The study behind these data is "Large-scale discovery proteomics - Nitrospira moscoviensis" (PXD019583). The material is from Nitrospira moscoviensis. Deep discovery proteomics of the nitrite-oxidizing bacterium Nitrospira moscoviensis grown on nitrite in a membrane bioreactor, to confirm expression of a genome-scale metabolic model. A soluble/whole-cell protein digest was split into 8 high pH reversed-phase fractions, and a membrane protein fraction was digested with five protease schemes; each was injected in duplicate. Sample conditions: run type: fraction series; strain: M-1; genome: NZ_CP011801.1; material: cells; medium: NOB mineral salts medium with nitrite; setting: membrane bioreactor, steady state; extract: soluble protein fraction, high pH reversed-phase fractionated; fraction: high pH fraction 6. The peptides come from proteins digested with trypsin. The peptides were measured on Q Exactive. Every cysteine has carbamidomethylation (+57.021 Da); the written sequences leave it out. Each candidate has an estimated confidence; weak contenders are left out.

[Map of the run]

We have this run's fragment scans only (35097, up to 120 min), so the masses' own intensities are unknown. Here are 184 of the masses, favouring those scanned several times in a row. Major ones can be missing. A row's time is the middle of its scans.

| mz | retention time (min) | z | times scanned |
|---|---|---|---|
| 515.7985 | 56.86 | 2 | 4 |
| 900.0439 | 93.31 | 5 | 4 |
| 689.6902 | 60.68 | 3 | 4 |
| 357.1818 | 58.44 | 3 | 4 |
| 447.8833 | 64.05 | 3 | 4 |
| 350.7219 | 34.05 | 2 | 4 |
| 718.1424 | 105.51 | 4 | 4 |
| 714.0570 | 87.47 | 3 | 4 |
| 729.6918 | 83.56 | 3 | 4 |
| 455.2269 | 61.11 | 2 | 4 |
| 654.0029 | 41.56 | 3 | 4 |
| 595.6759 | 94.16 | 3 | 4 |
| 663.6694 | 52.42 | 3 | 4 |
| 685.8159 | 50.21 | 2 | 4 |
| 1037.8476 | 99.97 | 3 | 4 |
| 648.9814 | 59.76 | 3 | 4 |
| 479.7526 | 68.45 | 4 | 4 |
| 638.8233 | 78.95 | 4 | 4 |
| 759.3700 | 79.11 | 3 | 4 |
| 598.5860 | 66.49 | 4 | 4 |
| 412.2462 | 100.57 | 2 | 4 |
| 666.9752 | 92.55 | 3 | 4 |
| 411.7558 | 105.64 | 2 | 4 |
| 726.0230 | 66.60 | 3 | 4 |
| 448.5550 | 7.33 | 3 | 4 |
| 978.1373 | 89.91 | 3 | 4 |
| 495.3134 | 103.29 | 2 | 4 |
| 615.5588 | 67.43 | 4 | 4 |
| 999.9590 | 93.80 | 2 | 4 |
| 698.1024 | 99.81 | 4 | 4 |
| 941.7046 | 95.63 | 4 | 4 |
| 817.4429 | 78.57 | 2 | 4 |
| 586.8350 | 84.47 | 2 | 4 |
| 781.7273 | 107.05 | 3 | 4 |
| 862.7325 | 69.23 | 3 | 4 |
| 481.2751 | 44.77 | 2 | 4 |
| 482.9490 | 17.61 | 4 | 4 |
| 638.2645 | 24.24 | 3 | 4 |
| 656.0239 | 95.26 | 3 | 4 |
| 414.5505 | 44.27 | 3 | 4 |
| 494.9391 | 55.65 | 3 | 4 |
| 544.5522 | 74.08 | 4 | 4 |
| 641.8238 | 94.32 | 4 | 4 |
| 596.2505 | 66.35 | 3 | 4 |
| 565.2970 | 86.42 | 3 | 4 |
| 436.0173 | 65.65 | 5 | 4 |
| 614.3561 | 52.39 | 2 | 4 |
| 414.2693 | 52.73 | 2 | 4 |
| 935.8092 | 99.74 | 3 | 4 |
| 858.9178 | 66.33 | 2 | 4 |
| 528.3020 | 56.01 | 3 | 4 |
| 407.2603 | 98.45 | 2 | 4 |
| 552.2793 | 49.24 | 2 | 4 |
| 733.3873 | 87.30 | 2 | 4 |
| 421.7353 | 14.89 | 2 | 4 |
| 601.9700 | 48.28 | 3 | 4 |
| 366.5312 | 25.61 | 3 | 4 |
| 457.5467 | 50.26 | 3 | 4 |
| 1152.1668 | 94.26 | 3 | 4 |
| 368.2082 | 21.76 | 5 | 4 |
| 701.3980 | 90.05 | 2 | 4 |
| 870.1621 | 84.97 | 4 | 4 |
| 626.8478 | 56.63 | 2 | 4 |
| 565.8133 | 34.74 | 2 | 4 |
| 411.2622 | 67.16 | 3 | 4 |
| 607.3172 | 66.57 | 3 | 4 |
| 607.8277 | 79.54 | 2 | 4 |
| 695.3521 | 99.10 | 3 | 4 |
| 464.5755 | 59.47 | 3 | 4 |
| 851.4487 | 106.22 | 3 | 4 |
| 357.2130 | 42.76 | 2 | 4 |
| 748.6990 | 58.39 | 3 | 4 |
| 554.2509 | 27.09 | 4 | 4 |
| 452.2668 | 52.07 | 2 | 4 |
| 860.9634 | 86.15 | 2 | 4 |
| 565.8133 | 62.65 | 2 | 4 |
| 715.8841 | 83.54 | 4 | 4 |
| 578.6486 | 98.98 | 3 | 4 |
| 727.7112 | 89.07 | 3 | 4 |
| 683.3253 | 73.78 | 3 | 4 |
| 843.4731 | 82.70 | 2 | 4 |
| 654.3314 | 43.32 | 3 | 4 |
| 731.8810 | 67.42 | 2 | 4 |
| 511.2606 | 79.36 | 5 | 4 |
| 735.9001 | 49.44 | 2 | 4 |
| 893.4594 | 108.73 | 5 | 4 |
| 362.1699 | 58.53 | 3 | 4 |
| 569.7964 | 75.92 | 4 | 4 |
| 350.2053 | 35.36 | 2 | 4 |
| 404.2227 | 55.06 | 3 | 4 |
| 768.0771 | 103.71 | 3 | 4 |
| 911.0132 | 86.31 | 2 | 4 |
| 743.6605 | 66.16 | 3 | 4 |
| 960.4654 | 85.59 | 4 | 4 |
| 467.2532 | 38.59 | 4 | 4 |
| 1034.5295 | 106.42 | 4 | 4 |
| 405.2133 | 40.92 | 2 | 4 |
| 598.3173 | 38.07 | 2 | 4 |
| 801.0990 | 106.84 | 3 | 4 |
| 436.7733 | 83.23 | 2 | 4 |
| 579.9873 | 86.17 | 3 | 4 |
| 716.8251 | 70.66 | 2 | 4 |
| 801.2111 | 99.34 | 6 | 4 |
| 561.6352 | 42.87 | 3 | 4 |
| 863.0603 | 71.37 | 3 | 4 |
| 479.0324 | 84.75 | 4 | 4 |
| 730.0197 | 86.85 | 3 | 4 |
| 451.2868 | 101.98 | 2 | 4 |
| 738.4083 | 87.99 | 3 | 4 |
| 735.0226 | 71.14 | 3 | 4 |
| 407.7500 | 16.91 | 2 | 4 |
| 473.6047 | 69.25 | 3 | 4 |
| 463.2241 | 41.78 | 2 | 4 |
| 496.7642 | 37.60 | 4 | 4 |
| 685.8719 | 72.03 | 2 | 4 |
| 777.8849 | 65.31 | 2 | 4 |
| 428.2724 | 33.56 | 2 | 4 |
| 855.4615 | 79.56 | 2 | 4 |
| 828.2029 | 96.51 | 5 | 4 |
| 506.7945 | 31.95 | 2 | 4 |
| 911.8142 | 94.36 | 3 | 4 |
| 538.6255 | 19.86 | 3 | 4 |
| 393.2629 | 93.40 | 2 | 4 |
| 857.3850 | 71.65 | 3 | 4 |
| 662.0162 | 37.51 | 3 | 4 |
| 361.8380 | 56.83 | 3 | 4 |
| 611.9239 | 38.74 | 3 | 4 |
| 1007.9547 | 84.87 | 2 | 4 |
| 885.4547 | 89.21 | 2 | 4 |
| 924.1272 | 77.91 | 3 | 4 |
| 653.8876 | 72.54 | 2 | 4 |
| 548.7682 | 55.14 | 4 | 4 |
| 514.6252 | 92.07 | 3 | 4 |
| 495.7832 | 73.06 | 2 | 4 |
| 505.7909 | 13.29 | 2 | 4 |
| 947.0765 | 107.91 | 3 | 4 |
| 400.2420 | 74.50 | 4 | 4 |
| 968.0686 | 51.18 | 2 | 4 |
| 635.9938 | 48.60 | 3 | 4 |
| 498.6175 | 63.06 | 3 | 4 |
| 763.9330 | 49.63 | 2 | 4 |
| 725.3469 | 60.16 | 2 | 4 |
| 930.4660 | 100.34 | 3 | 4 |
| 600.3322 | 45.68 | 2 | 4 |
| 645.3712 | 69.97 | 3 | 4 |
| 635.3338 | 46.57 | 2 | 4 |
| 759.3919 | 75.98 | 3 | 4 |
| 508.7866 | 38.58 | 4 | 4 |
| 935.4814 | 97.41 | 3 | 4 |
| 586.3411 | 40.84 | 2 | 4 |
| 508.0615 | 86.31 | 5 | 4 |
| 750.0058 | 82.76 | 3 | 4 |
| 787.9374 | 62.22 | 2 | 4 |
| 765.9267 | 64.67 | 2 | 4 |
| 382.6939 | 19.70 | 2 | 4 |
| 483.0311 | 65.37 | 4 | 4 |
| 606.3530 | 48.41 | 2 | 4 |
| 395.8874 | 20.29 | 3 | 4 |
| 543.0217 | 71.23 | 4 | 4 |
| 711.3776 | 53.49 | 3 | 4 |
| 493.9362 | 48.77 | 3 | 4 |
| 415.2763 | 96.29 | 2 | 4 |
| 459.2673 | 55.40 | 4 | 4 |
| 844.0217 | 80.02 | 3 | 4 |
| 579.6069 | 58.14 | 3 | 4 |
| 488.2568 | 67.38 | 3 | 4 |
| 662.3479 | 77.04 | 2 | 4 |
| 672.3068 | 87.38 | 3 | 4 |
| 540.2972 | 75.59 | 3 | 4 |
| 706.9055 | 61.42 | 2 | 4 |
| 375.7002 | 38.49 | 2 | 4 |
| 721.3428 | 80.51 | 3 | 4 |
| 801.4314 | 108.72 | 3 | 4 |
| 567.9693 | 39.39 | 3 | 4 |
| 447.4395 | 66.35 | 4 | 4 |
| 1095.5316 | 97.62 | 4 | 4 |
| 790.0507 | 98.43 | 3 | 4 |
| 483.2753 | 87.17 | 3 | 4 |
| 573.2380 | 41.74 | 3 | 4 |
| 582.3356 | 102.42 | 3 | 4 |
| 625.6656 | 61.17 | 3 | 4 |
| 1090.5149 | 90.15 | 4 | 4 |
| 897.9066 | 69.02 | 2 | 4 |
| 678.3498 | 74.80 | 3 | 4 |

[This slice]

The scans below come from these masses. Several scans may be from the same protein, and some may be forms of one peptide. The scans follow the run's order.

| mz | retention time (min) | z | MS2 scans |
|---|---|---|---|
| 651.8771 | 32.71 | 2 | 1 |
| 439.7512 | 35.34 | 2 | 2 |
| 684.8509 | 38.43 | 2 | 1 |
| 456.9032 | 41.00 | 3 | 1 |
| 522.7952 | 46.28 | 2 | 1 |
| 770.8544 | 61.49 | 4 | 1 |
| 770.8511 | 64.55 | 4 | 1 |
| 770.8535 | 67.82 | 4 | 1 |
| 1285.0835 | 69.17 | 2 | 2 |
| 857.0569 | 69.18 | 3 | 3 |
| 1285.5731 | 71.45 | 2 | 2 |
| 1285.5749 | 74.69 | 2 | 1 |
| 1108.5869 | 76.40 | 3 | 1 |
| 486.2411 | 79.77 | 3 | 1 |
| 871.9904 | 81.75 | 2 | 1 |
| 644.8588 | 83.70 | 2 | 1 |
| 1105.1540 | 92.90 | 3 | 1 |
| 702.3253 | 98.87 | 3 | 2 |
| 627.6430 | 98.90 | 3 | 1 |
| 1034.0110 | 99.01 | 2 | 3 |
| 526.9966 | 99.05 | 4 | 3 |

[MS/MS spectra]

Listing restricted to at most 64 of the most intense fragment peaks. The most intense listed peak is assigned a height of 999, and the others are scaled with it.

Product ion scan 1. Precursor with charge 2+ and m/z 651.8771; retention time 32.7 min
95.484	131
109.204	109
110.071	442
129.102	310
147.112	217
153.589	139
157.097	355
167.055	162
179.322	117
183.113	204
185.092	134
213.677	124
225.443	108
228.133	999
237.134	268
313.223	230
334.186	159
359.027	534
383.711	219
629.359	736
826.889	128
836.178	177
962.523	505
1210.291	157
Assigned peaks:
b3: 228.133
y6: 629.359
y9: 962.523
imm H: 110.071
b2: 157.097
a2: 129.102
int(VH): 237.134
y3-H2O: 313.223
y7²⁺: 383.711
y1: 147.112
int(PVH): 334.186
int(PS): 185.092
Best candidate: VGALPVHPSNALK - secure
From: Saccharopine dehydrogenase (NITMOv2_4412, A0A0K2GJI1)

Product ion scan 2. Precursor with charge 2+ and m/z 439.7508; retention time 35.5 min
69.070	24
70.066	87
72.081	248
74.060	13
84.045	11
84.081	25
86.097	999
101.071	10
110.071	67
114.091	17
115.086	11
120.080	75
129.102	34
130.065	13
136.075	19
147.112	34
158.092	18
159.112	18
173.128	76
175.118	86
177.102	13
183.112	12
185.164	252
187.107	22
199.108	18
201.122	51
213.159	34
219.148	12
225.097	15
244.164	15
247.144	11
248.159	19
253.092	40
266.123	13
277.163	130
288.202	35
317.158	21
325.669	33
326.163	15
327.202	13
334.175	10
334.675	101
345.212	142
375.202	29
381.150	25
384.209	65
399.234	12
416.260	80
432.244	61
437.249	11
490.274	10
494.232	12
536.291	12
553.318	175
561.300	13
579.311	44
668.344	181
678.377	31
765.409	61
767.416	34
Assigned peaks:
imm L/I: 86.097
imm V: 72.081
y3: 345.212
imm P: 70.066
a2: 173.128
imm F: 120.080
y7: 765.409
y4: 432.244
b2: 201.122
y5: 579.311
y1: 147.112
y1-H2O: 129.102
y6: 678.377
imm K-NH3: 84.081
int(SV): 187.107
y2: 248.159
int(SV-CO): 159.112
int(PT): 199.108
imm T: 74.060
y3-H2O: 327.202
y5-H2O: 561.300
int(VF-CO): 219.148
b2-H2O: 183.112
int(VF): 247.144
int(SVF): 334.175
Best candidate: ISVFSPTK - secure
From: Putative general secretion pathway protein D (NITMOv2_4575, A0A0K2GJ26)

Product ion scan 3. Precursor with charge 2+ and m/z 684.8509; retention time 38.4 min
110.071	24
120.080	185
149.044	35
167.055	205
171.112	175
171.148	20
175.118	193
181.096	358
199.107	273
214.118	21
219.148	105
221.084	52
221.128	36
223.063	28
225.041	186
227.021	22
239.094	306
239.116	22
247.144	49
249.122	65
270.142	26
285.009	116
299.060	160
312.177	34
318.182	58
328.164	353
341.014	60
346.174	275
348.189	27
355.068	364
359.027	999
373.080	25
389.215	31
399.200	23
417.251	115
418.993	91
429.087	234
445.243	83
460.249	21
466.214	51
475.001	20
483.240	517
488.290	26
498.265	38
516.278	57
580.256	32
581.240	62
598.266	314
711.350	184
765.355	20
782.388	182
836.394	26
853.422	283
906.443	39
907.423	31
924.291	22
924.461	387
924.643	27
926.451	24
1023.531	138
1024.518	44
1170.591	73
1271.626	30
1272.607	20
Assigned peaks:
y8: 924.461
y7: 853.422
y1: 175.118
imm F: 120.080
a4: 417.251
b4: 445.243
b5: 516.278
y8-H2O: 906.443
b5-H2O: 498.265
y8-NH3: 907.423
b3: 348.189
y7-NH3: 836.394
Best candidate: LAYPAVDFSVMR - probable
From: Uncharacterized protein (NITMOv2_2699, A0A0K2GDS6)

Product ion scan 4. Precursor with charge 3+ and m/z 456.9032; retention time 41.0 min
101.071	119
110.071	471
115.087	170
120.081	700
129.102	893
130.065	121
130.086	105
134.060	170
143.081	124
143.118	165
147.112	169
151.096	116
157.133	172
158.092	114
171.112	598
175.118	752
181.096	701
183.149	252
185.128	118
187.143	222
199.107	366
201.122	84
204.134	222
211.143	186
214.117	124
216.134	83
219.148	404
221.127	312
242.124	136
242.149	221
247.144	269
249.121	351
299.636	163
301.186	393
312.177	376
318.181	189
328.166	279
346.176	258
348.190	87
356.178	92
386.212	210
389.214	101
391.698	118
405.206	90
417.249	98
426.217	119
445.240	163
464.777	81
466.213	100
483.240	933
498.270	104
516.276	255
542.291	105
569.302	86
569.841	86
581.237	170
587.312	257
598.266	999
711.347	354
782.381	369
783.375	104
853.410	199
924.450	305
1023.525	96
The same neutral mass as scan 3, in a different charge state, but 3 min later. Recurring here: scan 3's b3, b4, b5, y1, y7 and y8.
Assigned peaks:
y1: 175.118
imm F: 120.081
y8: 924.450
b5: 516.276
y7: 853.410
a2: 157.133
b4: 445.240
b2: 185.128
y1-NH3: 158.092
b5-H2O: 498.270
b3: 348.190
Best candidate: LAYPAVDFSVMR - probable
From: Uncharacterized protein (NITMOv2_2699, A0A0K2GDS6)

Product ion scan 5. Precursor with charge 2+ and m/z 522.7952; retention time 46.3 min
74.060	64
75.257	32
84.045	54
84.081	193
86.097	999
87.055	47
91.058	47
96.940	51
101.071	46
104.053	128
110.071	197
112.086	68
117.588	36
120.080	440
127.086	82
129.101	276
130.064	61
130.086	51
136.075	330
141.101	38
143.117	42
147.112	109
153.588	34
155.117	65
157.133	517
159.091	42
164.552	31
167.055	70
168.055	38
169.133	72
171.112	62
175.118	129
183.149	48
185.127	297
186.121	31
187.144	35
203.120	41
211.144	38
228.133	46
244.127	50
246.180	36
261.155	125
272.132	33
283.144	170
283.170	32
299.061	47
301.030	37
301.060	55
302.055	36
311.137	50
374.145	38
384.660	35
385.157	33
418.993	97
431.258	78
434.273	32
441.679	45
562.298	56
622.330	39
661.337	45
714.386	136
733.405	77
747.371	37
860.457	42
Assigned peaks:
imm L/I: 86.097
a2: 157.133
b2: 185.127
y1-H2O: 129.101
imm K-NH3: 84.081
imm M: 104.053
y2: 261.155
y1: 147.112
y4: 431.258
y5: 562.298
y1-NH3: 130.086
y2-NH3: 244.127
imm N: 87.055
y8: 860.457
int(NAMG): 374.145
y7: 747.371
Best candidate: AILNAMGINK - secure
From: Sulfide-quinone reductase (sqr, A0A0K2GHC5)

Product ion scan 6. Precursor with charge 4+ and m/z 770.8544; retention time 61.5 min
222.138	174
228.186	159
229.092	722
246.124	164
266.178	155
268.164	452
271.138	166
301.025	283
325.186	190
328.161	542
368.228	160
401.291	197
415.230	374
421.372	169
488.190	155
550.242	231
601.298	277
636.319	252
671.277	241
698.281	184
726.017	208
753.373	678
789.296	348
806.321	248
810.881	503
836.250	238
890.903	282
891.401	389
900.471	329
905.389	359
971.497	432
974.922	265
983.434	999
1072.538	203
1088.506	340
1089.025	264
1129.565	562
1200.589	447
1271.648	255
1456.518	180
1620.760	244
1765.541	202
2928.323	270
Assigned peaks:
y20²⁺: 983.434
b2: 229.092
y15²⁺: 753.373
y11: 1129.565
b3: 328.161
y16²⁺: 810.881
int(PIG): 268.164
y12: 1200.589
y9: 971.497
y17²⁺ M+1: 891.401
y4: 415.230
b9: 905.389
b8-NH3: 789.296
y22²⁺: 1088.506
y8: 900.471
y17²⁺: 890.903
y20-NH3²⁺: 974.922
y13: 1271.648
y13²⁺: 636.319
b8: 806.321
y16: 1620.760
y22³⁺: 726.017
y10: 1072.538
int(PIGG): 325.186
int(GGGV): 271.138
b4: 488.190
Best candidate: NNVCFGGGVPIGGACN(deam)SFAAGTATNRNPGNK - secure
From: Alginate export domain-containing protein (NITMOv2_4425, A0A0K2GIM6)

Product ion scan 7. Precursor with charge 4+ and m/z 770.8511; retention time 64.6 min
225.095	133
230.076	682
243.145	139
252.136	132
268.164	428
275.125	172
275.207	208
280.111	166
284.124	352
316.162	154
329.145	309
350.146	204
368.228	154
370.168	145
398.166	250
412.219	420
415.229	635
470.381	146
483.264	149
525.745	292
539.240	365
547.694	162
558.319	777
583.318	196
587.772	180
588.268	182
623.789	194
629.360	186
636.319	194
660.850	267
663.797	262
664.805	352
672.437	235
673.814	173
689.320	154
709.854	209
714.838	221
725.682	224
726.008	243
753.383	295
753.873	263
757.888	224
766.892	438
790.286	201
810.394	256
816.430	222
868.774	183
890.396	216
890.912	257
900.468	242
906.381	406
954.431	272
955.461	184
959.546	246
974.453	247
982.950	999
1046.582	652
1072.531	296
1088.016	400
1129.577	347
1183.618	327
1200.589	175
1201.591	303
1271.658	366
Same precursor as scan 6, but 3 min later. A modification may sit on another residue here, which would move the fragments between the two sites. The peaks in common include that scan's y4, y8, y10, y11, y12, y13, y13²⁺ and y15²⁺.
Assigned peaks:
y20²⁺: 982.950
b2: 230.076
y4: 415.229
int(PIG): 268.164
b9: 906.381
y22²⁺: 1088.016
y13: 1271.658
y11: 1129.577
b3: 329.145
y10: 1072.531
y15²⁺: 753.383
y19²⁺: 954.431
y16²⁺: 810.394
y20-NH3²⁺: 974.453
y8: 900.468
y22³⁺: 725.682
y17²⁺: 890.396
y14²⁺: 709.854
b8-NH3: 790.286
y13²⁺: 636.319
y12: 1200.589
y2-H2O: 243.145
Best candidate: NN(deam)VCFGGGVPIGGACNSFAAGTATNRNPGNK - favoured or N(deam)NVCFGGGVPIGGACNSFAAGTATNRNPGNK - outside chance
Positional isomers that this scan does not fully resolve.
From: Alginate export domain-containing protein (NITMOv2_4425, A0A0K2GIM6)

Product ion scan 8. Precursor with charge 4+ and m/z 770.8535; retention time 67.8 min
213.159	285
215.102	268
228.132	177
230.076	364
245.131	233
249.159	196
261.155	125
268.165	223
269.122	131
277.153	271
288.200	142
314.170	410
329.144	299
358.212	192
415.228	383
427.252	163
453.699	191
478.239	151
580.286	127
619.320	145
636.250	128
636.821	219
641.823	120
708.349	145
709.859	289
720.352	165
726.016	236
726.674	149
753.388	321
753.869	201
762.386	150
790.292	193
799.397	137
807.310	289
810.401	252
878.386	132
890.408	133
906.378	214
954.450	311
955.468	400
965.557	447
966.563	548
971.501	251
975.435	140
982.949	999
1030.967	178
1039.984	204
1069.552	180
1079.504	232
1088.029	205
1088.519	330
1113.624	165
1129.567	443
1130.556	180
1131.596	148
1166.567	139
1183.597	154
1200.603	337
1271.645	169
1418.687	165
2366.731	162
The same precursor as scan 6, but 6 min later. A modification may sit on another residue here, which would move the fragments between the two sites. Shared peaks include scan 6's y4, y9, y11, y12, y13 and y15²⁺.
Assigned peaks:
y20²⁺: 982.949
y11: 1129.567
y4: 415.228
b2: 230.076
y12: 1200.603
y15²⁺: 753.388
y19²⁺: 954.450
b3: 329.144
y14²⁺: 709.859
b8: 807.310
y16²⁺: 810.401
y9: 971.501
y22-NH3²⁺: 1079.504
int(PIG): 268.165
b9: 906.378
y22²⁺: 1088.029
b8-NH3: 790.292
y21-NH3²⁺: 1030.967
int(IGG): 228.132
y13: 1271.645
y14: 1418.687
y12-NH3: 1183.597
y17²⁺: 890.408
a9: 878.386
int(NPG): 269.122
b5: 636.250
y2: 261.155
Best candidate: N(deam)NVCFGGGVPIGGACNSFAAGTATNRNPGNK - uncertain or NN(deam)VCFGGGVPIGGACNSFAAGTATNRNPGNK - uncertain
Positional isomers that this scan does not fully resolve.
From: Alginate export domain-containing protein (NITMOv2_4425, A0A0K2GIM6)

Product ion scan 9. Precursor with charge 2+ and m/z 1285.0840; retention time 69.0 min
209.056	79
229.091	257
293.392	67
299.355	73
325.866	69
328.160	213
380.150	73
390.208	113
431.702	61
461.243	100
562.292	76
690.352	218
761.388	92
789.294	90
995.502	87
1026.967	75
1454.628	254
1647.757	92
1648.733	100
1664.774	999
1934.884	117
Assigned peaks:
y17: 1664.774
b2: 229.091
y15: 1454.628
y7: 690.352
b3: 328.160
y21: 1934.884
y3: 390.208
y4: 461.243
y17-NH3: 1647.757
y8: 761.388
b8-NH3: 789.294
y10: 995.502
y5: 562.292
Best candidate: NNVCFGGGVPIGGACNSFAAGTATNR - probable
From: Alginate export domain-containing protein (NITMOv2_4425, A0A0K2GIM6)

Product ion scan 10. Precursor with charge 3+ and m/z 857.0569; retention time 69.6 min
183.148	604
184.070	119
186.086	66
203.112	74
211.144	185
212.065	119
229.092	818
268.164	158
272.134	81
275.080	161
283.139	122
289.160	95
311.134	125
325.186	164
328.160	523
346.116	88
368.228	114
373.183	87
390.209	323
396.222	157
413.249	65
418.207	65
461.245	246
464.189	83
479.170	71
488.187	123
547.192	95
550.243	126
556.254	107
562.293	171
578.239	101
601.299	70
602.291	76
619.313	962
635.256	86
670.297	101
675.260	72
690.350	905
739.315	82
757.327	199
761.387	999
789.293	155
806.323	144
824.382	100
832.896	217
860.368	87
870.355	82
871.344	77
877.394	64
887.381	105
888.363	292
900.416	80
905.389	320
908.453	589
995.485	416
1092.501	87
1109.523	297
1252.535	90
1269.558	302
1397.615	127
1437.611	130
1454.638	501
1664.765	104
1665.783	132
Same neutral mass as scan 9, in a different charge state. The peaks in common include that scan's y3, y4, y5, y7, y8, y10, y15 and y17.
Assigned peaks:
y8: 761.387
y6: 619.313
y7: 690.350
b2: 229.092
int(PI-CO): 183.148
y9: 908.453
b3: 328.160
y15: 1454.638
y10: 995.485
y3: 390.209
b9: 905.389
y12: 1269.558
y11: 1109.523
b9-NH3: 888.363
y4: 461.245
y17²⁺: 832.896
int(PI): 211.144
y5: 562.293
int(PIGG): 325.186
int(CN): 275.080
int(PIG): 268.164
int(PIGGA): 396.222
b8-NH3: 789.293
b8: 806.323
y15-NH3: 1437.611
y14: 1397.615
b3-NH3: 311.134
b4: 488.187
b2-NH3: 212.065
int(PIGGAC): 556.254
b9-H2O: 887.381
y17: 1664.765
y17-NH3²⁺: 824.382
y2: 289.160
y12-NH3: 1252.535
int(ACN): 346.116
y11-NH3: 1092.501
y3-NH3: 373.183
b5: 635.256
y2-NH3: 272.134
y6-NH3: 602.291
y6-H2O: 601.299
int(GGA): 186.086
a9: 877.394
Best candidate: NNVCFGGGVPIGGACNSFAAGTATNR - secure
From: Alginate export domain-containing protein (NITMOv2_4425, A0A0K2GIM6)

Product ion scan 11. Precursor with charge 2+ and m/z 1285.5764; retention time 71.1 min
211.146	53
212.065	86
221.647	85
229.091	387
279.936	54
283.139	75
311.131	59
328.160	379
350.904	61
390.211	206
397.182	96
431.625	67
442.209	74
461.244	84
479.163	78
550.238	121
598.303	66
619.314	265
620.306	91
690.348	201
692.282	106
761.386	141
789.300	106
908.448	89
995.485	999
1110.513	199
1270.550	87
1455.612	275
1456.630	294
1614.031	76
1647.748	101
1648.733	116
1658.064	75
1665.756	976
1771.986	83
Against scan 9, this peptide measures about 0.98 Da heavier. Shared peaks include that scan's b2, b3, y3, y4, y7, y8 and y10. Shifted by that mass: that scan's y15 to 1455.612, y17 to 1665.756.
Assigned peaks:
y10: 995.485
y17: 1665.756
b2: 229.091
b3: 328.160
y15: 1455.612
y6: 619.314
y3: 390.211
y7: 690.348
y11: 1110.513
y8: 761.386
y17-NH3: 1648.733
b6: 692.282
b8-NH3: 789.300
y17-H2O: 1647.748
y9: 908.448
y12: 1270.550
b2-NH3: 212.065
y4: 461.244
b3-NH3: 311.131
Best candidate: NNVCFGGGVPIGGACN(deam)SFAAGTATNR - secure
From: Alginate export domain-containing protein (NITMOv2_4425, A0A0K2GIM6)

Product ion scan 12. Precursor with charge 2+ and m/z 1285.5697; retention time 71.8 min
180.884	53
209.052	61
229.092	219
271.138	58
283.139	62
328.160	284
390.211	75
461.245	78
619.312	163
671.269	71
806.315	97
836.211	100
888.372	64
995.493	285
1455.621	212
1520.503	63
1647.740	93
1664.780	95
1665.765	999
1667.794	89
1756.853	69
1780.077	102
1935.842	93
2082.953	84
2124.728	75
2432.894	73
Same precursor as scan 11. Shared peaks include that scan's b2, b3, y3, y4, y6, y10, y15 and y17.
Assigned peaks:
y17: 1665.765
y10: 995.493
b3: 328.160
b2: 229.092
y15: 1455.621
y6: 619.312
b8: 806.315
y17-H2O: 1647.740
y22: 2082.953
y4: 461.245
y3: 390.211
b9-NH3: 888.372
int(GGGV): 271.138
Best candidate: NNVCFGGGVPIGGACN(deam)SFAAGTATNR - probable
From: Alginate export domain-containing protein (NITMOv2_4425, A0A0K2GIM6)

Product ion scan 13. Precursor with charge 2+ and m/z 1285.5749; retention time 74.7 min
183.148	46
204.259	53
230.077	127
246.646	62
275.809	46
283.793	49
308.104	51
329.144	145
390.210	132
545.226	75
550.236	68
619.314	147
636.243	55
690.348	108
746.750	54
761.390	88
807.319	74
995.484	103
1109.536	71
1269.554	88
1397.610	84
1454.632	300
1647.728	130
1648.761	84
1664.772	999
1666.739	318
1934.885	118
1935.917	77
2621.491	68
Same precursor as scan 11, but 4 min later. A modification may sit on another residue here, which would move the fragments between the two sites. Recurring here: that scan's y3, y6, y7, y8 and y10.
Assigned peaks:
y17: 1664.772
y15: 1454.632
y6: 619.314
b3: 329.144
y3: 390.210
y17-NH3: 1647.728
b2: 230.077
y21: 1934.885
y7: 690.348
y10: 995.484
y12: 1269.554
y8: 761.390
y14: 1397.610
b8: 807.319
y11: 1109.536
b5: 636.243
int(CF): 308.104
Best candidate: N(deam)NVCFGGGVPIGGACNSFAAGTATNR - favoured or NN(deam)VCFGGGVPIGGACNSFAAGTATNR - outside chance
Positional isomers that this scan does not fully resolve.
From: Alginate export domain-containing protein (NITMOv2_4425, A0A0K2GIM6)

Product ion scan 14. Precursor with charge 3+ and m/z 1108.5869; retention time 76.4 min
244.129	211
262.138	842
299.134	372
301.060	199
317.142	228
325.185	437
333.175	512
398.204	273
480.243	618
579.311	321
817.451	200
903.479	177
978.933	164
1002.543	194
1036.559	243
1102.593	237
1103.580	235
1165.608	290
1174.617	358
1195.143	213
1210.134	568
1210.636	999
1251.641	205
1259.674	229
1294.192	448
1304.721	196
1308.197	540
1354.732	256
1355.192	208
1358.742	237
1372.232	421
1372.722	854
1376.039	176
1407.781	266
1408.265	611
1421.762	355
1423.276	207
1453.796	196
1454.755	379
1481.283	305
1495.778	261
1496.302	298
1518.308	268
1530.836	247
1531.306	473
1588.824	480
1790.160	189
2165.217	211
Assigned peaks:
y22-H2O²⁺: 1210.636
b26²⁺ M+1: 1372.722
y2: 262.138
y4: 480.243
b23²⁺: 1210.134
b25²⁺: 1308.197
y3: 333.175
int(PVQ): 325.185
b26²⁺: 1372.232
b3-H2O: 299.134
b22²⁺: 1174.617
b27²⁺: 1421.762
y5: 579.311
b22-H2O²⁺: 1165.608
b4-H2O: 398.204
b20²⁺: 1036.559
y10: 1103.580
y23-NH3²⁺: 1259.674
b3: 317.142
y2-H2O: 244.129
y27²⁺: 1453.796
y28³⁺: 1002.543
y8: 903.479
Best candidate: SQTVAQTAPGARPPIRPLTEFEAPVQVFADK via the M+2 peak - probable
From: Putative general secretion pathway protein D (NITMOv2_4575, A0A0K2GJ26)

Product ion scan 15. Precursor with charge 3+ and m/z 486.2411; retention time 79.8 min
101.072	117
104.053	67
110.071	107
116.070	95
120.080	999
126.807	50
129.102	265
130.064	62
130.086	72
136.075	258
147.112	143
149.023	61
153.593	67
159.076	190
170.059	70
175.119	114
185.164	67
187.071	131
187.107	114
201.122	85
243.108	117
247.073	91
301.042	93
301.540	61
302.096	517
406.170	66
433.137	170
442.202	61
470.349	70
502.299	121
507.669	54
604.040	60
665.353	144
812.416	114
Assigned peaks:
imm F: 120.080
b3: 302.096
y1-H2O: 129.102
imm Y: 136.075
a2: 159.076
b4: 433.137
y5: 665.353
y1: 147.112
b2: 187.071
y4: 502.299
imm Q: 101.072
int(NQ): 243.108
y6: 812.416
int(DM): 247.073
y1-NH3: 130.086
imm M: 104.053
int(YNQ): 406.170
Best candidate: DADMVIFYNQIK - secure
From: Alginate export domain-containing protein (NITMOv2_4425, A0A0K2GIM6)

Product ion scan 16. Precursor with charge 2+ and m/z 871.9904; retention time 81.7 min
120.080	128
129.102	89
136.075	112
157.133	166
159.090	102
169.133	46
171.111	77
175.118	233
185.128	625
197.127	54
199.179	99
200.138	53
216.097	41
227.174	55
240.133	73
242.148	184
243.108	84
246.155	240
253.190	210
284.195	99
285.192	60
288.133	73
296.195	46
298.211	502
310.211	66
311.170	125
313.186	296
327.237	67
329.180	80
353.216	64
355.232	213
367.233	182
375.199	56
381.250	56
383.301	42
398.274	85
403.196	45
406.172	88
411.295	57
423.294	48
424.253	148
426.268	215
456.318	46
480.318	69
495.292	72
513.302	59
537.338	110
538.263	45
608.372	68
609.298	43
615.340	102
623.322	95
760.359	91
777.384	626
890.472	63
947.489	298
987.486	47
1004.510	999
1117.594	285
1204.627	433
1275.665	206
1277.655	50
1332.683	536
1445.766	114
Assigned peaks:
y10: 1004.510
y7: 777.384
b2: 185.128
y14: 1332.683
b3: 298.211
y12: 1204.627
y9: 947.489
y11: 1117.594
y2: 246.155
y1: 175.118
int(AIIG): 355.232
y13: 1275.665
int(IGA): 242.148
a2: 157.133
y15: 1445.766
imm Y: 136.075
int(II-CO): 199.179
int(IIG): 284.195
y7-NH3: 760.359
int(IGAS): 329.180
int(IG): 171.111
int(PAA): 240.133
b7-H2O: 608.372
int(LPAA): 353.216
y8: 890.472
b4: 411.295
y3: 375.199
int(II): 227.174
y10-NH3: 987.486
y4: 538.263
int(PAAY): 403.196
y5: 609.298
a4: 383.301
int(GAS): 216.097
Best candidate: IAIIGASIGGLPAAYEAR - secure
From: Sulfide-quinone reductase (sqr, A0A0K2GHC5)

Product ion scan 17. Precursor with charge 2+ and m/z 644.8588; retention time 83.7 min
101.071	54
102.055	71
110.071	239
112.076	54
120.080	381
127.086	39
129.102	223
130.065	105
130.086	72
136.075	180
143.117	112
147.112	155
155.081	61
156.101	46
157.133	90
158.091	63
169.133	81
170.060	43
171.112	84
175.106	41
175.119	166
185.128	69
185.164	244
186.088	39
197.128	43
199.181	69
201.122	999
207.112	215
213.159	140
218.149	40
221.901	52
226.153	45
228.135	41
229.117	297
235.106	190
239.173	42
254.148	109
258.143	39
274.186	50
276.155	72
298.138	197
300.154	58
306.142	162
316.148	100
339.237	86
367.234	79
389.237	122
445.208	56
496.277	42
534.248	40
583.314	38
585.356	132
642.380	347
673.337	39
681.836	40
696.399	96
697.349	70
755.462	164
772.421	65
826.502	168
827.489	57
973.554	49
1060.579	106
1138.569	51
Assigned peaks:
a2: 201.122
imm F: 120.080
y6: 642.380
b2: 229.117
int(VL-CO): 185.164
y1-H2O: 129.102
int(SF-CO): 207.112
b3-H2O: 298.138
int(SF): 235.106
y8: 826.502
y7: 755.462
int(SFA): 306.142
y1: 147.112
int(VL): 213.159
y5: 585.356
y3: 389.237
int(LG-CO): 143.117
int(GPV): 254.148
b3: 316.148
int(AL-CO): 157.133
int(LG): 171.112
int(PV-CO): 169.133
int(LGPV): 367.234
y2: 276.155
y1-NH3: 130.086
imm E: 102.055
int(AL): 185.128
int(GP): 155.081
b4-H2O: 445.208
y9: 973.554
int(PV): 197.128
b5: 534.248
int(GP-CO): 127.086
y2-H2O: 258.143
Best candidate: DISFALGPVLEK - secure
From: Sulfide-quinone reductase (sqr, A0A0K2GHC5)

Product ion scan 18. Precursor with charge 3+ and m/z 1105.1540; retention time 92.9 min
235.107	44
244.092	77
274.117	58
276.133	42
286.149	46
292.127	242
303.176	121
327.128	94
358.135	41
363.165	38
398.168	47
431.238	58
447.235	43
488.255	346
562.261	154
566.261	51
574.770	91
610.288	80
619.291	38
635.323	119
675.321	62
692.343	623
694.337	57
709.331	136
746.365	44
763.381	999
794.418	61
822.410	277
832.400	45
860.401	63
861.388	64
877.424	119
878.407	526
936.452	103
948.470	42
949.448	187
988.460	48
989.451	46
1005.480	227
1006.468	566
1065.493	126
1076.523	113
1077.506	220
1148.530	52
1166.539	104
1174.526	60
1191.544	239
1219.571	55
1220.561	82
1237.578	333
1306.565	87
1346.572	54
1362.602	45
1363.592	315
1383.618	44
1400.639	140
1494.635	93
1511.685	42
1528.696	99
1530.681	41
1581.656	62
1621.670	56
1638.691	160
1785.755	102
Assigned peaks:
y7: 763.381
y6: 692.343
y10: 1006.468
y8: 878.407
y4: 488.255
b11: 1237.578
y14: 1363.592
b7: 822.410
int(YQ): 292.127
y12: 1191.544
y11: 1077.506
y9: 949.448
y17: 1638.691
b5: 562.261
b12: 1400.639
b6: 709.331
b9: 1065.493
y2: 303.176
y5: 635.323
b10: 1166.539
b8: 936.452
y18: 1785.755
b13: 1528.696
y15: 1494.635
b10-H2O²⁺: 574.770
y13: 1306.565
b11-NH3: 1220.561
b11-H2O²⁺: 610.288
int(NE): 244.092
y8-NH3: 861.388
y16: 1581.656
y6-NH3: 675.321
a7: 794.418
y12-NH3: 1174.526
y3: 431.238
y17-NH3: 1621.670
b11-H2O: 1219.571
y14-NH3: 1346.572
b10-H2O: 1148.530
y10-NH3: 989.451
y2-NH3: 286.149
int(AY): 235.107
b12-NH3: 1383.618
b4: 447.235
int(QF): 276.133
b13-NH3: 1511.685
int(GDNA): 358.135
int(AYQ): 363.165
b11²⁺: 619.291
Best candidate: KGNFDFINETAYQFGSMGDNAGAN(deam)AGFGQQR - probable
From: Alginate export domain-containing protein (NITMOv2_4425, A0A0K2GIM6)

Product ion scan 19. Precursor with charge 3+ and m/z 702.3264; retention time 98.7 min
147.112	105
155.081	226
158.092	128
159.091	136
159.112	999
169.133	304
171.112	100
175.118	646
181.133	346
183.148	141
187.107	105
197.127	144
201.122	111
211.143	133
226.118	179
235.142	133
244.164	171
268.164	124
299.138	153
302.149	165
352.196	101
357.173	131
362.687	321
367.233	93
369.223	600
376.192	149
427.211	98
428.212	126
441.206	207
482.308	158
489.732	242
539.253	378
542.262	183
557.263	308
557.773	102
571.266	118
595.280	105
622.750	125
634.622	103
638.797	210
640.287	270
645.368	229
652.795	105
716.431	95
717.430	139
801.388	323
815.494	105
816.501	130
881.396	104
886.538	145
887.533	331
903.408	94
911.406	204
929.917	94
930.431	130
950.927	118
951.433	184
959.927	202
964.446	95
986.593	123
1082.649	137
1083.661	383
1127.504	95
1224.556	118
Assigned peaks:
a2: 159.112
y1: 175.118
y4: 539.253
y6: 801.388
y15³⁺: 640.287
y14²⁺: 911.406
y15²⁺: 959.927
y15-NH3²⁺: 951.433
int(PGF): 302.149
y3: 376.192
y1-NH3: 158.092
y9: 1224.556
y15-H2O²⁺: 950.927
b2: 187.107
b8: 881.396
y7: 964.446
y8: 1127.504
Best candidate: SVPGFLIEPYYVYYSNR plus a calcium ion in place of two protons (+37.947 Da), site not determined - probable
From: Alginate export domain-containing protein (NITMOv2_4425, A0A0K2GIM6)

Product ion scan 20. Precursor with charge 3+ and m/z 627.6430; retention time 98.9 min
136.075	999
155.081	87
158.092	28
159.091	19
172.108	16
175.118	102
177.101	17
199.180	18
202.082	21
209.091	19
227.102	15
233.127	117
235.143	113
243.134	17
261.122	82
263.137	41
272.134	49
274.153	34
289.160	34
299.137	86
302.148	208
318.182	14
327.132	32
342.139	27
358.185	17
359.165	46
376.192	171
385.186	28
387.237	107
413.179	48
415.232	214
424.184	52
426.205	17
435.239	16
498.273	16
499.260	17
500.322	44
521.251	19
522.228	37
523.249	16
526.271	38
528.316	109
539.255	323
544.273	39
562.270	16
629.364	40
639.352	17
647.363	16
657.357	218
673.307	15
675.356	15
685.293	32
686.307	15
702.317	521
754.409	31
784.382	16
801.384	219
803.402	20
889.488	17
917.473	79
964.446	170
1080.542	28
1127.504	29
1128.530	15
Against scan 19, this peptide measures about 224.05 Da lighter. The peaks in common include scan 19's y1, y3, y4, y6, y7 and y8. Shifted by that mass: that scan's b8 to 657.357 (b6 here).
Assigned peaks:
imm Y: 136.075
y5: 702.317
y4: 539.255
y6: 801.384
b6: 657.357
b4: 415.232
b3: 302.148
y3: 376.192
y7: 964.446
int(PY-CO): 233.127
int(YV-CO): 235.143
b5: 528.316
a4: 387.237
y1: 175.118
b2: 155.081
int(YY-CO): 299.137
int(PY): 261.122
b8: 917.473
int(PYY): 424.184
y2-NH3: 272.134
y3-NH3: 359.165
a5: 500.322
int(YV): 263.137
a6: 629.364
y4-NH3: 522.228
y2: 289.160
a3: 274.153
int(YY): 327.132
y5-NH3: 685.293
b7: 754.409
y8: 1127.504
y1-NH3: 158.092
b9: 1080.542
int(SN): 202.082
int(EP-H2O): 209.091
y3-H2O: 358.185
int(IE): 243.134
b6-H2O: 639.352
int(PYYV): 523.249
int(EP): 227.102
int(GFL): 318.182
Best candidate: PGFLIEPYYVYYSNR - secure
From: Alginate export domain-containing protein (NITMOv2_4425, A0A0K2GIM6)

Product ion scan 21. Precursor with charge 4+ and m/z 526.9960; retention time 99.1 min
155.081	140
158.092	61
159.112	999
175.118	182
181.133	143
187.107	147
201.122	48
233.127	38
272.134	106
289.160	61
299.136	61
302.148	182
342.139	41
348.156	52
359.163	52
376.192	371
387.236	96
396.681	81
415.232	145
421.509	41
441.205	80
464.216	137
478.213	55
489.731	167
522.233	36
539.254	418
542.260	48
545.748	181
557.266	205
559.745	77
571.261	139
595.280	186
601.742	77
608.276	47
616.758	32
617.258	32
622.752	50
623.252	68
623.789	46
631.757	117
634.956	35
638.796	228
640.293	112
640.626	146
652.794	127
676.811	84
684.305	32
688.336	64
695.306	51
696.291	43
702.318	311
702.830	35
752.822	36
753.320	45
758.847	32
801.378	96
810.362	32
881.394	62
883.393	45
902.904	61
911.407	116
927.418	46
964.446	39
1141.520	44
The same neutral mass as scan 19, in a different charge state and at about the same time. Shared peaks include that scan's b2, y1, y3, y4, y6, y7 and y14²⁺.
Assigned peaks:
a2: 159.112
y4: 539.254
y3: 376.192
y5: 702.318
y1: 175.118
int(PGF): 302.148
b2: 187.107
int(PGFL): 415.232
int(PG): 155.081
y14²⁺: 911.407
y2-NH3: 272.134
y6: 801.378
y1-NH3: 158.092
y2: 289.160
y3-NH3: 359.163
int(PGFLIE(ca)): 695.306
y11²⁺ M+1: 753.320
b10: 1141.520
y7: 964.446
y11²⁺: 752.822
y4-NH3: 522.233
y5-H2O: 684.305
Best candidate: SVPGFLIEPYYVYYSNR with a calcium ion in place of two protons (+37.947 Da); the site is not settled - probable
From: Alginate export domain-containing protein (NITMOv2_4425, A0A0K2GIM6)

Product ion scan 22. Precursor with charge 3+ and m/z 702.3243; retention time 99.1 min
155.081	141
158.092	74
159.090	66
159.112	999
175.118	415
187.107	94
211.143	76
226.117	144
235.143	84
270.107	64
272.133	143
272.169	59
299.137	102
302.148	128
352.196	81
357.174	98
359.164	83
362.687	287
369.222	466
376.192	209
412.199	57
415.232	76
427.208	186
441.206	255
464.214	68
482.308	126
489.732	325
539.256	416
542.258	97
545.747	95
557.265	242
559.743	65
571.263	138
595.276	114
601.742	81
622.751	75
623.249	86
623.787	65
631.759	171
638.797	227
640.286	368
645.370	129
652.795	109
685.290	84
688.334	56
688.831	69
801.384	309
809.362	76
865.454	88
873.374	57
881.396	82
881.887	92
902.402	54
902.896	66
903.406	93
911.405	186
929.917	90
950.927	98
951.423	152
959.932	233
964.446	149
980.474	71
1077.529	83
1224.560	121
The same neutral mass as scan 21, in a different charge state and at about the same time. Recurring here: that scan's b2, y1, y3, y4, y6, y7 and y14²⁺.
Assigned peaks:
a2: 159.112
y4: 539.256
y1: 175.118
y15³⁺: 640.286
y6: 801.384
y15²⁺: 959.932
y3: 376.192
y14²⁺: 911.405
y15-NH3²⁺: 951.423
y7: 964.446
y2-NH3: 272.133
int(PG): 155.081
int(PGF): 302.148
y9: 1224.560
y15-H2O²⁺: 950.927
b2: 187.107
y14-NH3²⁺ M+1: 903.406
y5-NH3: 685.290
y3-NH3: 359.164
b8: 881.396
int(PGFL): 415.232
y12²⁺: 809.362
y1-NH3: 158.092
y14-NH3²⁺: 902.896
y14-H2O²⁺: 902.402
Best candidate: SVPGFLIEPYYVYYSNR with a calcium ion in place of two protons (+37.947 Da); the site is not settled - probable
From: Alginate export domain-containing protein (NITMOv2_4425, A0A0K2GIM6)

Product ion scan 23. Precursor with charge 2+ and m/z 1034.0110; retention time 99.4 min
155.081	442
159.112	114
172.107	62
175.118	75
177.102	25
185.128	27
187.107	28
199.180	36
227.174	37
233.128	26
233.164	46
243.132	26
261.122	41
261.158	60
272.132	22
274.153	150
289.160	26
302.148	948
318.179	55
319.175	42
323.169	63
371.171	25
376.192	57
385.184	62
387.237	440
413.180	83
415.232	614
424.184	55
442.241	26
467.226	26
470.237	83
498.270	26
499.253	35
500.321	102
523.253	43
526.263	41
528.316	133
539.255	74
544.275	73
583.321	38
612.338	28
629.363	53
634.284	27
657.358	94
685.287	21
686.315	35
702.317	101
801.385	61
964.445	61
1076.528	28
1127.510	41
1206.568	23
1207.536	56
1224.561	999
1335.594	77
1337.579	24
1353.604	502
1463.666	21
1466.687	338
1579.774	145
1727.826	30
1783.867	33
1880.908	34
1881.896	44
Compared with scan 22, the neutral mass is about 37.94 Da lighter. The peaks in common include scan 22's b2, y1, y3, y4, y6, y7 and y9.
Assigned peaks:
y9: 1224.561
int(PGF): 302.148
int(PGFL): 415.232
y10: 1353.604
int(PG): 155.081
y11: 1466.687
y12: 1579.774
int(PGFLI): 528.316
a2: 159.112
y5: 702.317
int(PGFLIE): 657.358
b5-H2O: 470.237
y10-H2O: 1335.594
y1: 175.118
y4: 539.255
b4-H2O: 323.169
y7: 964.445
y6: 801.385
int(FL): 261.158
y3: 376.192
y9-NH3: 1207.536
int(PYY): 424.184
int(GFL): 318.179
int(FL-CO): 233.164
y15 M+1: 1881.896
int(PYYV): 523.253
int(PY): 261.122
y8: 1127.510
b6-H2O: 583.321
int(LI): 227.174
int(LI-CO): 199.180
int(PYYVY): 686.315
y15: 1880.908
y14: 1783.867
b2: 187.107
int(IE): 243.132
y2: 289.160
int(PY-CO): 233.128
y2-NH3: 272.132
y5-NH3: 685.287
Best candidate: SVPGFLIEPYYVYYSNR - secure
From: Alginate export domain-containing protein (NITMOv2_4425, A0A0K2GIM6)

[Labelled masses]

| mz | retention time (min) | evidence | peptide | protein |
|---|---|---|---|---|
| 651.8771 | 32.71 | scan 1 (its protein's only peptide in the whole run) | VGALPVHPSNALK | Saccharopine dehydrogenase (A0A0K2GJI1) (rests on one peptide) |
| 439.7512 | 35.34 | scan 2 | ISVFSPTK | Putative general secretion pathway protein D (A0A0K2GJ26) |
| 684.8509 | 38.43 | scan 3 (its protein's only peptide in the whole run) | LAYPAVDFSVMR | Uncharacterized protein (A0A0K2GDS6) (rests on one peptide) |
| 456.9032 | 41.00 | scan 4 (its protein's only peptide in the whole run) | LAYPAVDFSVMR | Uncharacterized protein (A0A0K2GDS6) (rests on one peptide) |
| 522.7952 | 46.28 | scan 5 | AILNAMGINK | sqr |
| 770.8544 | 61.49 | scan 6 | NNVCFGGGVPIGGACN(deam)SFAAGTATNRNPGNK | Alginate export domain-containing protein (A0A0K2GIM6) |
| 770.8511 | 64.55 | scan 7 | NN(deam)VCFGGGVPIGGACNSFAAGTATNRNPGNK (site uncertain) | Alginate export domain-containing protein (A0A0K2GIM6) |
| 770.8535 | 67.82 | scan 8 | N(deam)NVCFGGGVPIGGACNSFAAGTATNRNPGNK (site uncertain) | Alginate export domain-containing protein (A0A0K2GIM6) |
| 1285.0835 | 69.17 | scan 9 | NNVCFGGGVPIGGACNSFAAGTATNR | Alginate export domain-containing protein (A0A0K2GIM6) |
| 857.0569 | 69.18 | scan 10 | NNVCFGGGVPIGGACNSFAAGTATNR | Alginate export domain-containing protein (A0A0K2GIM6) |
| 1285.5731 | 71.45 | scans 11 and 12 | NNVCFGGGVPIGGACN(deam)SFAAGTATNR | Alginate export domain-containing protein (A0A0K2GIM6) |
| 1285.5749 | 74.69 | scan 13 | N(deam)NVCFGGGVPIGGACNSFAAGTATNR (site uncertain) | Alginate export domain-containing protein (A0A0K2GIM6) |
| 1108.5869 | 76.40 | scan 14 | SQTVAQTAPGARPPIRPLTEFEAPVQVFADK via the M+2 peak | Putative general secretion pathway protein D (A0A0K2GJ26) |
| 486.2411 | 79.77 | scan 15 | DADMVIFYNQIK | Alginate export domain-containing protein (A0A0K2GIM6) |
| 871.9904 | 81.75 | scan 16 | IAIIGASIGGLPAAYEAR | sqr |
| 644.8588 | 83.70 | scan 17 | DISFALGPVLEK | sqr |
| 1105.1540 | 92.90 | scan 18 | KGNFDFINETAYQFGSMGDNAGAN(deam)AGFGQQR | Alginate export domain-containing protein (A0A0K2GIM6) |
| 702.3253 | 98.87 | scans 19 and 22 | SVPGFLIEPYYVYYSNR + a calcium ion in place of two protons (+37.947 Da) (site open) | Alginate export domain-containing protein (A0A0K2GIM6) |
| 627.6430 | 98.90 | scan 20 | PGFLIEPYYVYYSNR | Alginate export domain-containing protein (A0A0K2GIM6) |
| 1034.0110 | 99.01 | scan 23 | SVPGFLIEPYYVYYSNR | Alginate export domain-containing protein (A0A0K2GIM6) |
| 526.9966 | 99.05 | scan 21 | SVPGFLIEPYYVYYSNR + a calcium ion in place of two protons (+37.947 Da) (site open) | Alginate export domain-containing protein (A0A0K2GIM6) |

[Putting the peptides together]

- Scans 2 and 14: 2 peptides of Putative general secretion pathway protein D (NITMOv2_4575, A0A0K2GJ26). These scans cover residues 125-132 and 198-228 of its 567 residues.
- Scans 5, 16 and 17: 3 peptides of Sulfide-quinone reductase (sqr, A0A0K2GHC5). These scans cover residues 4-21, 57-68 and 401-410 of its 415 residues.
- Scans 6, 7, 8, 9, 10, 11, 12, 13, 15, 18, 19, 20, 21, 22 and 23: 6 peptides of Alginate export domain-containing protein (NITMOv2_4425, A0A0K2GIM6). These scans cover residues 91-121, 294-322 and 354-384 of its 568 residues.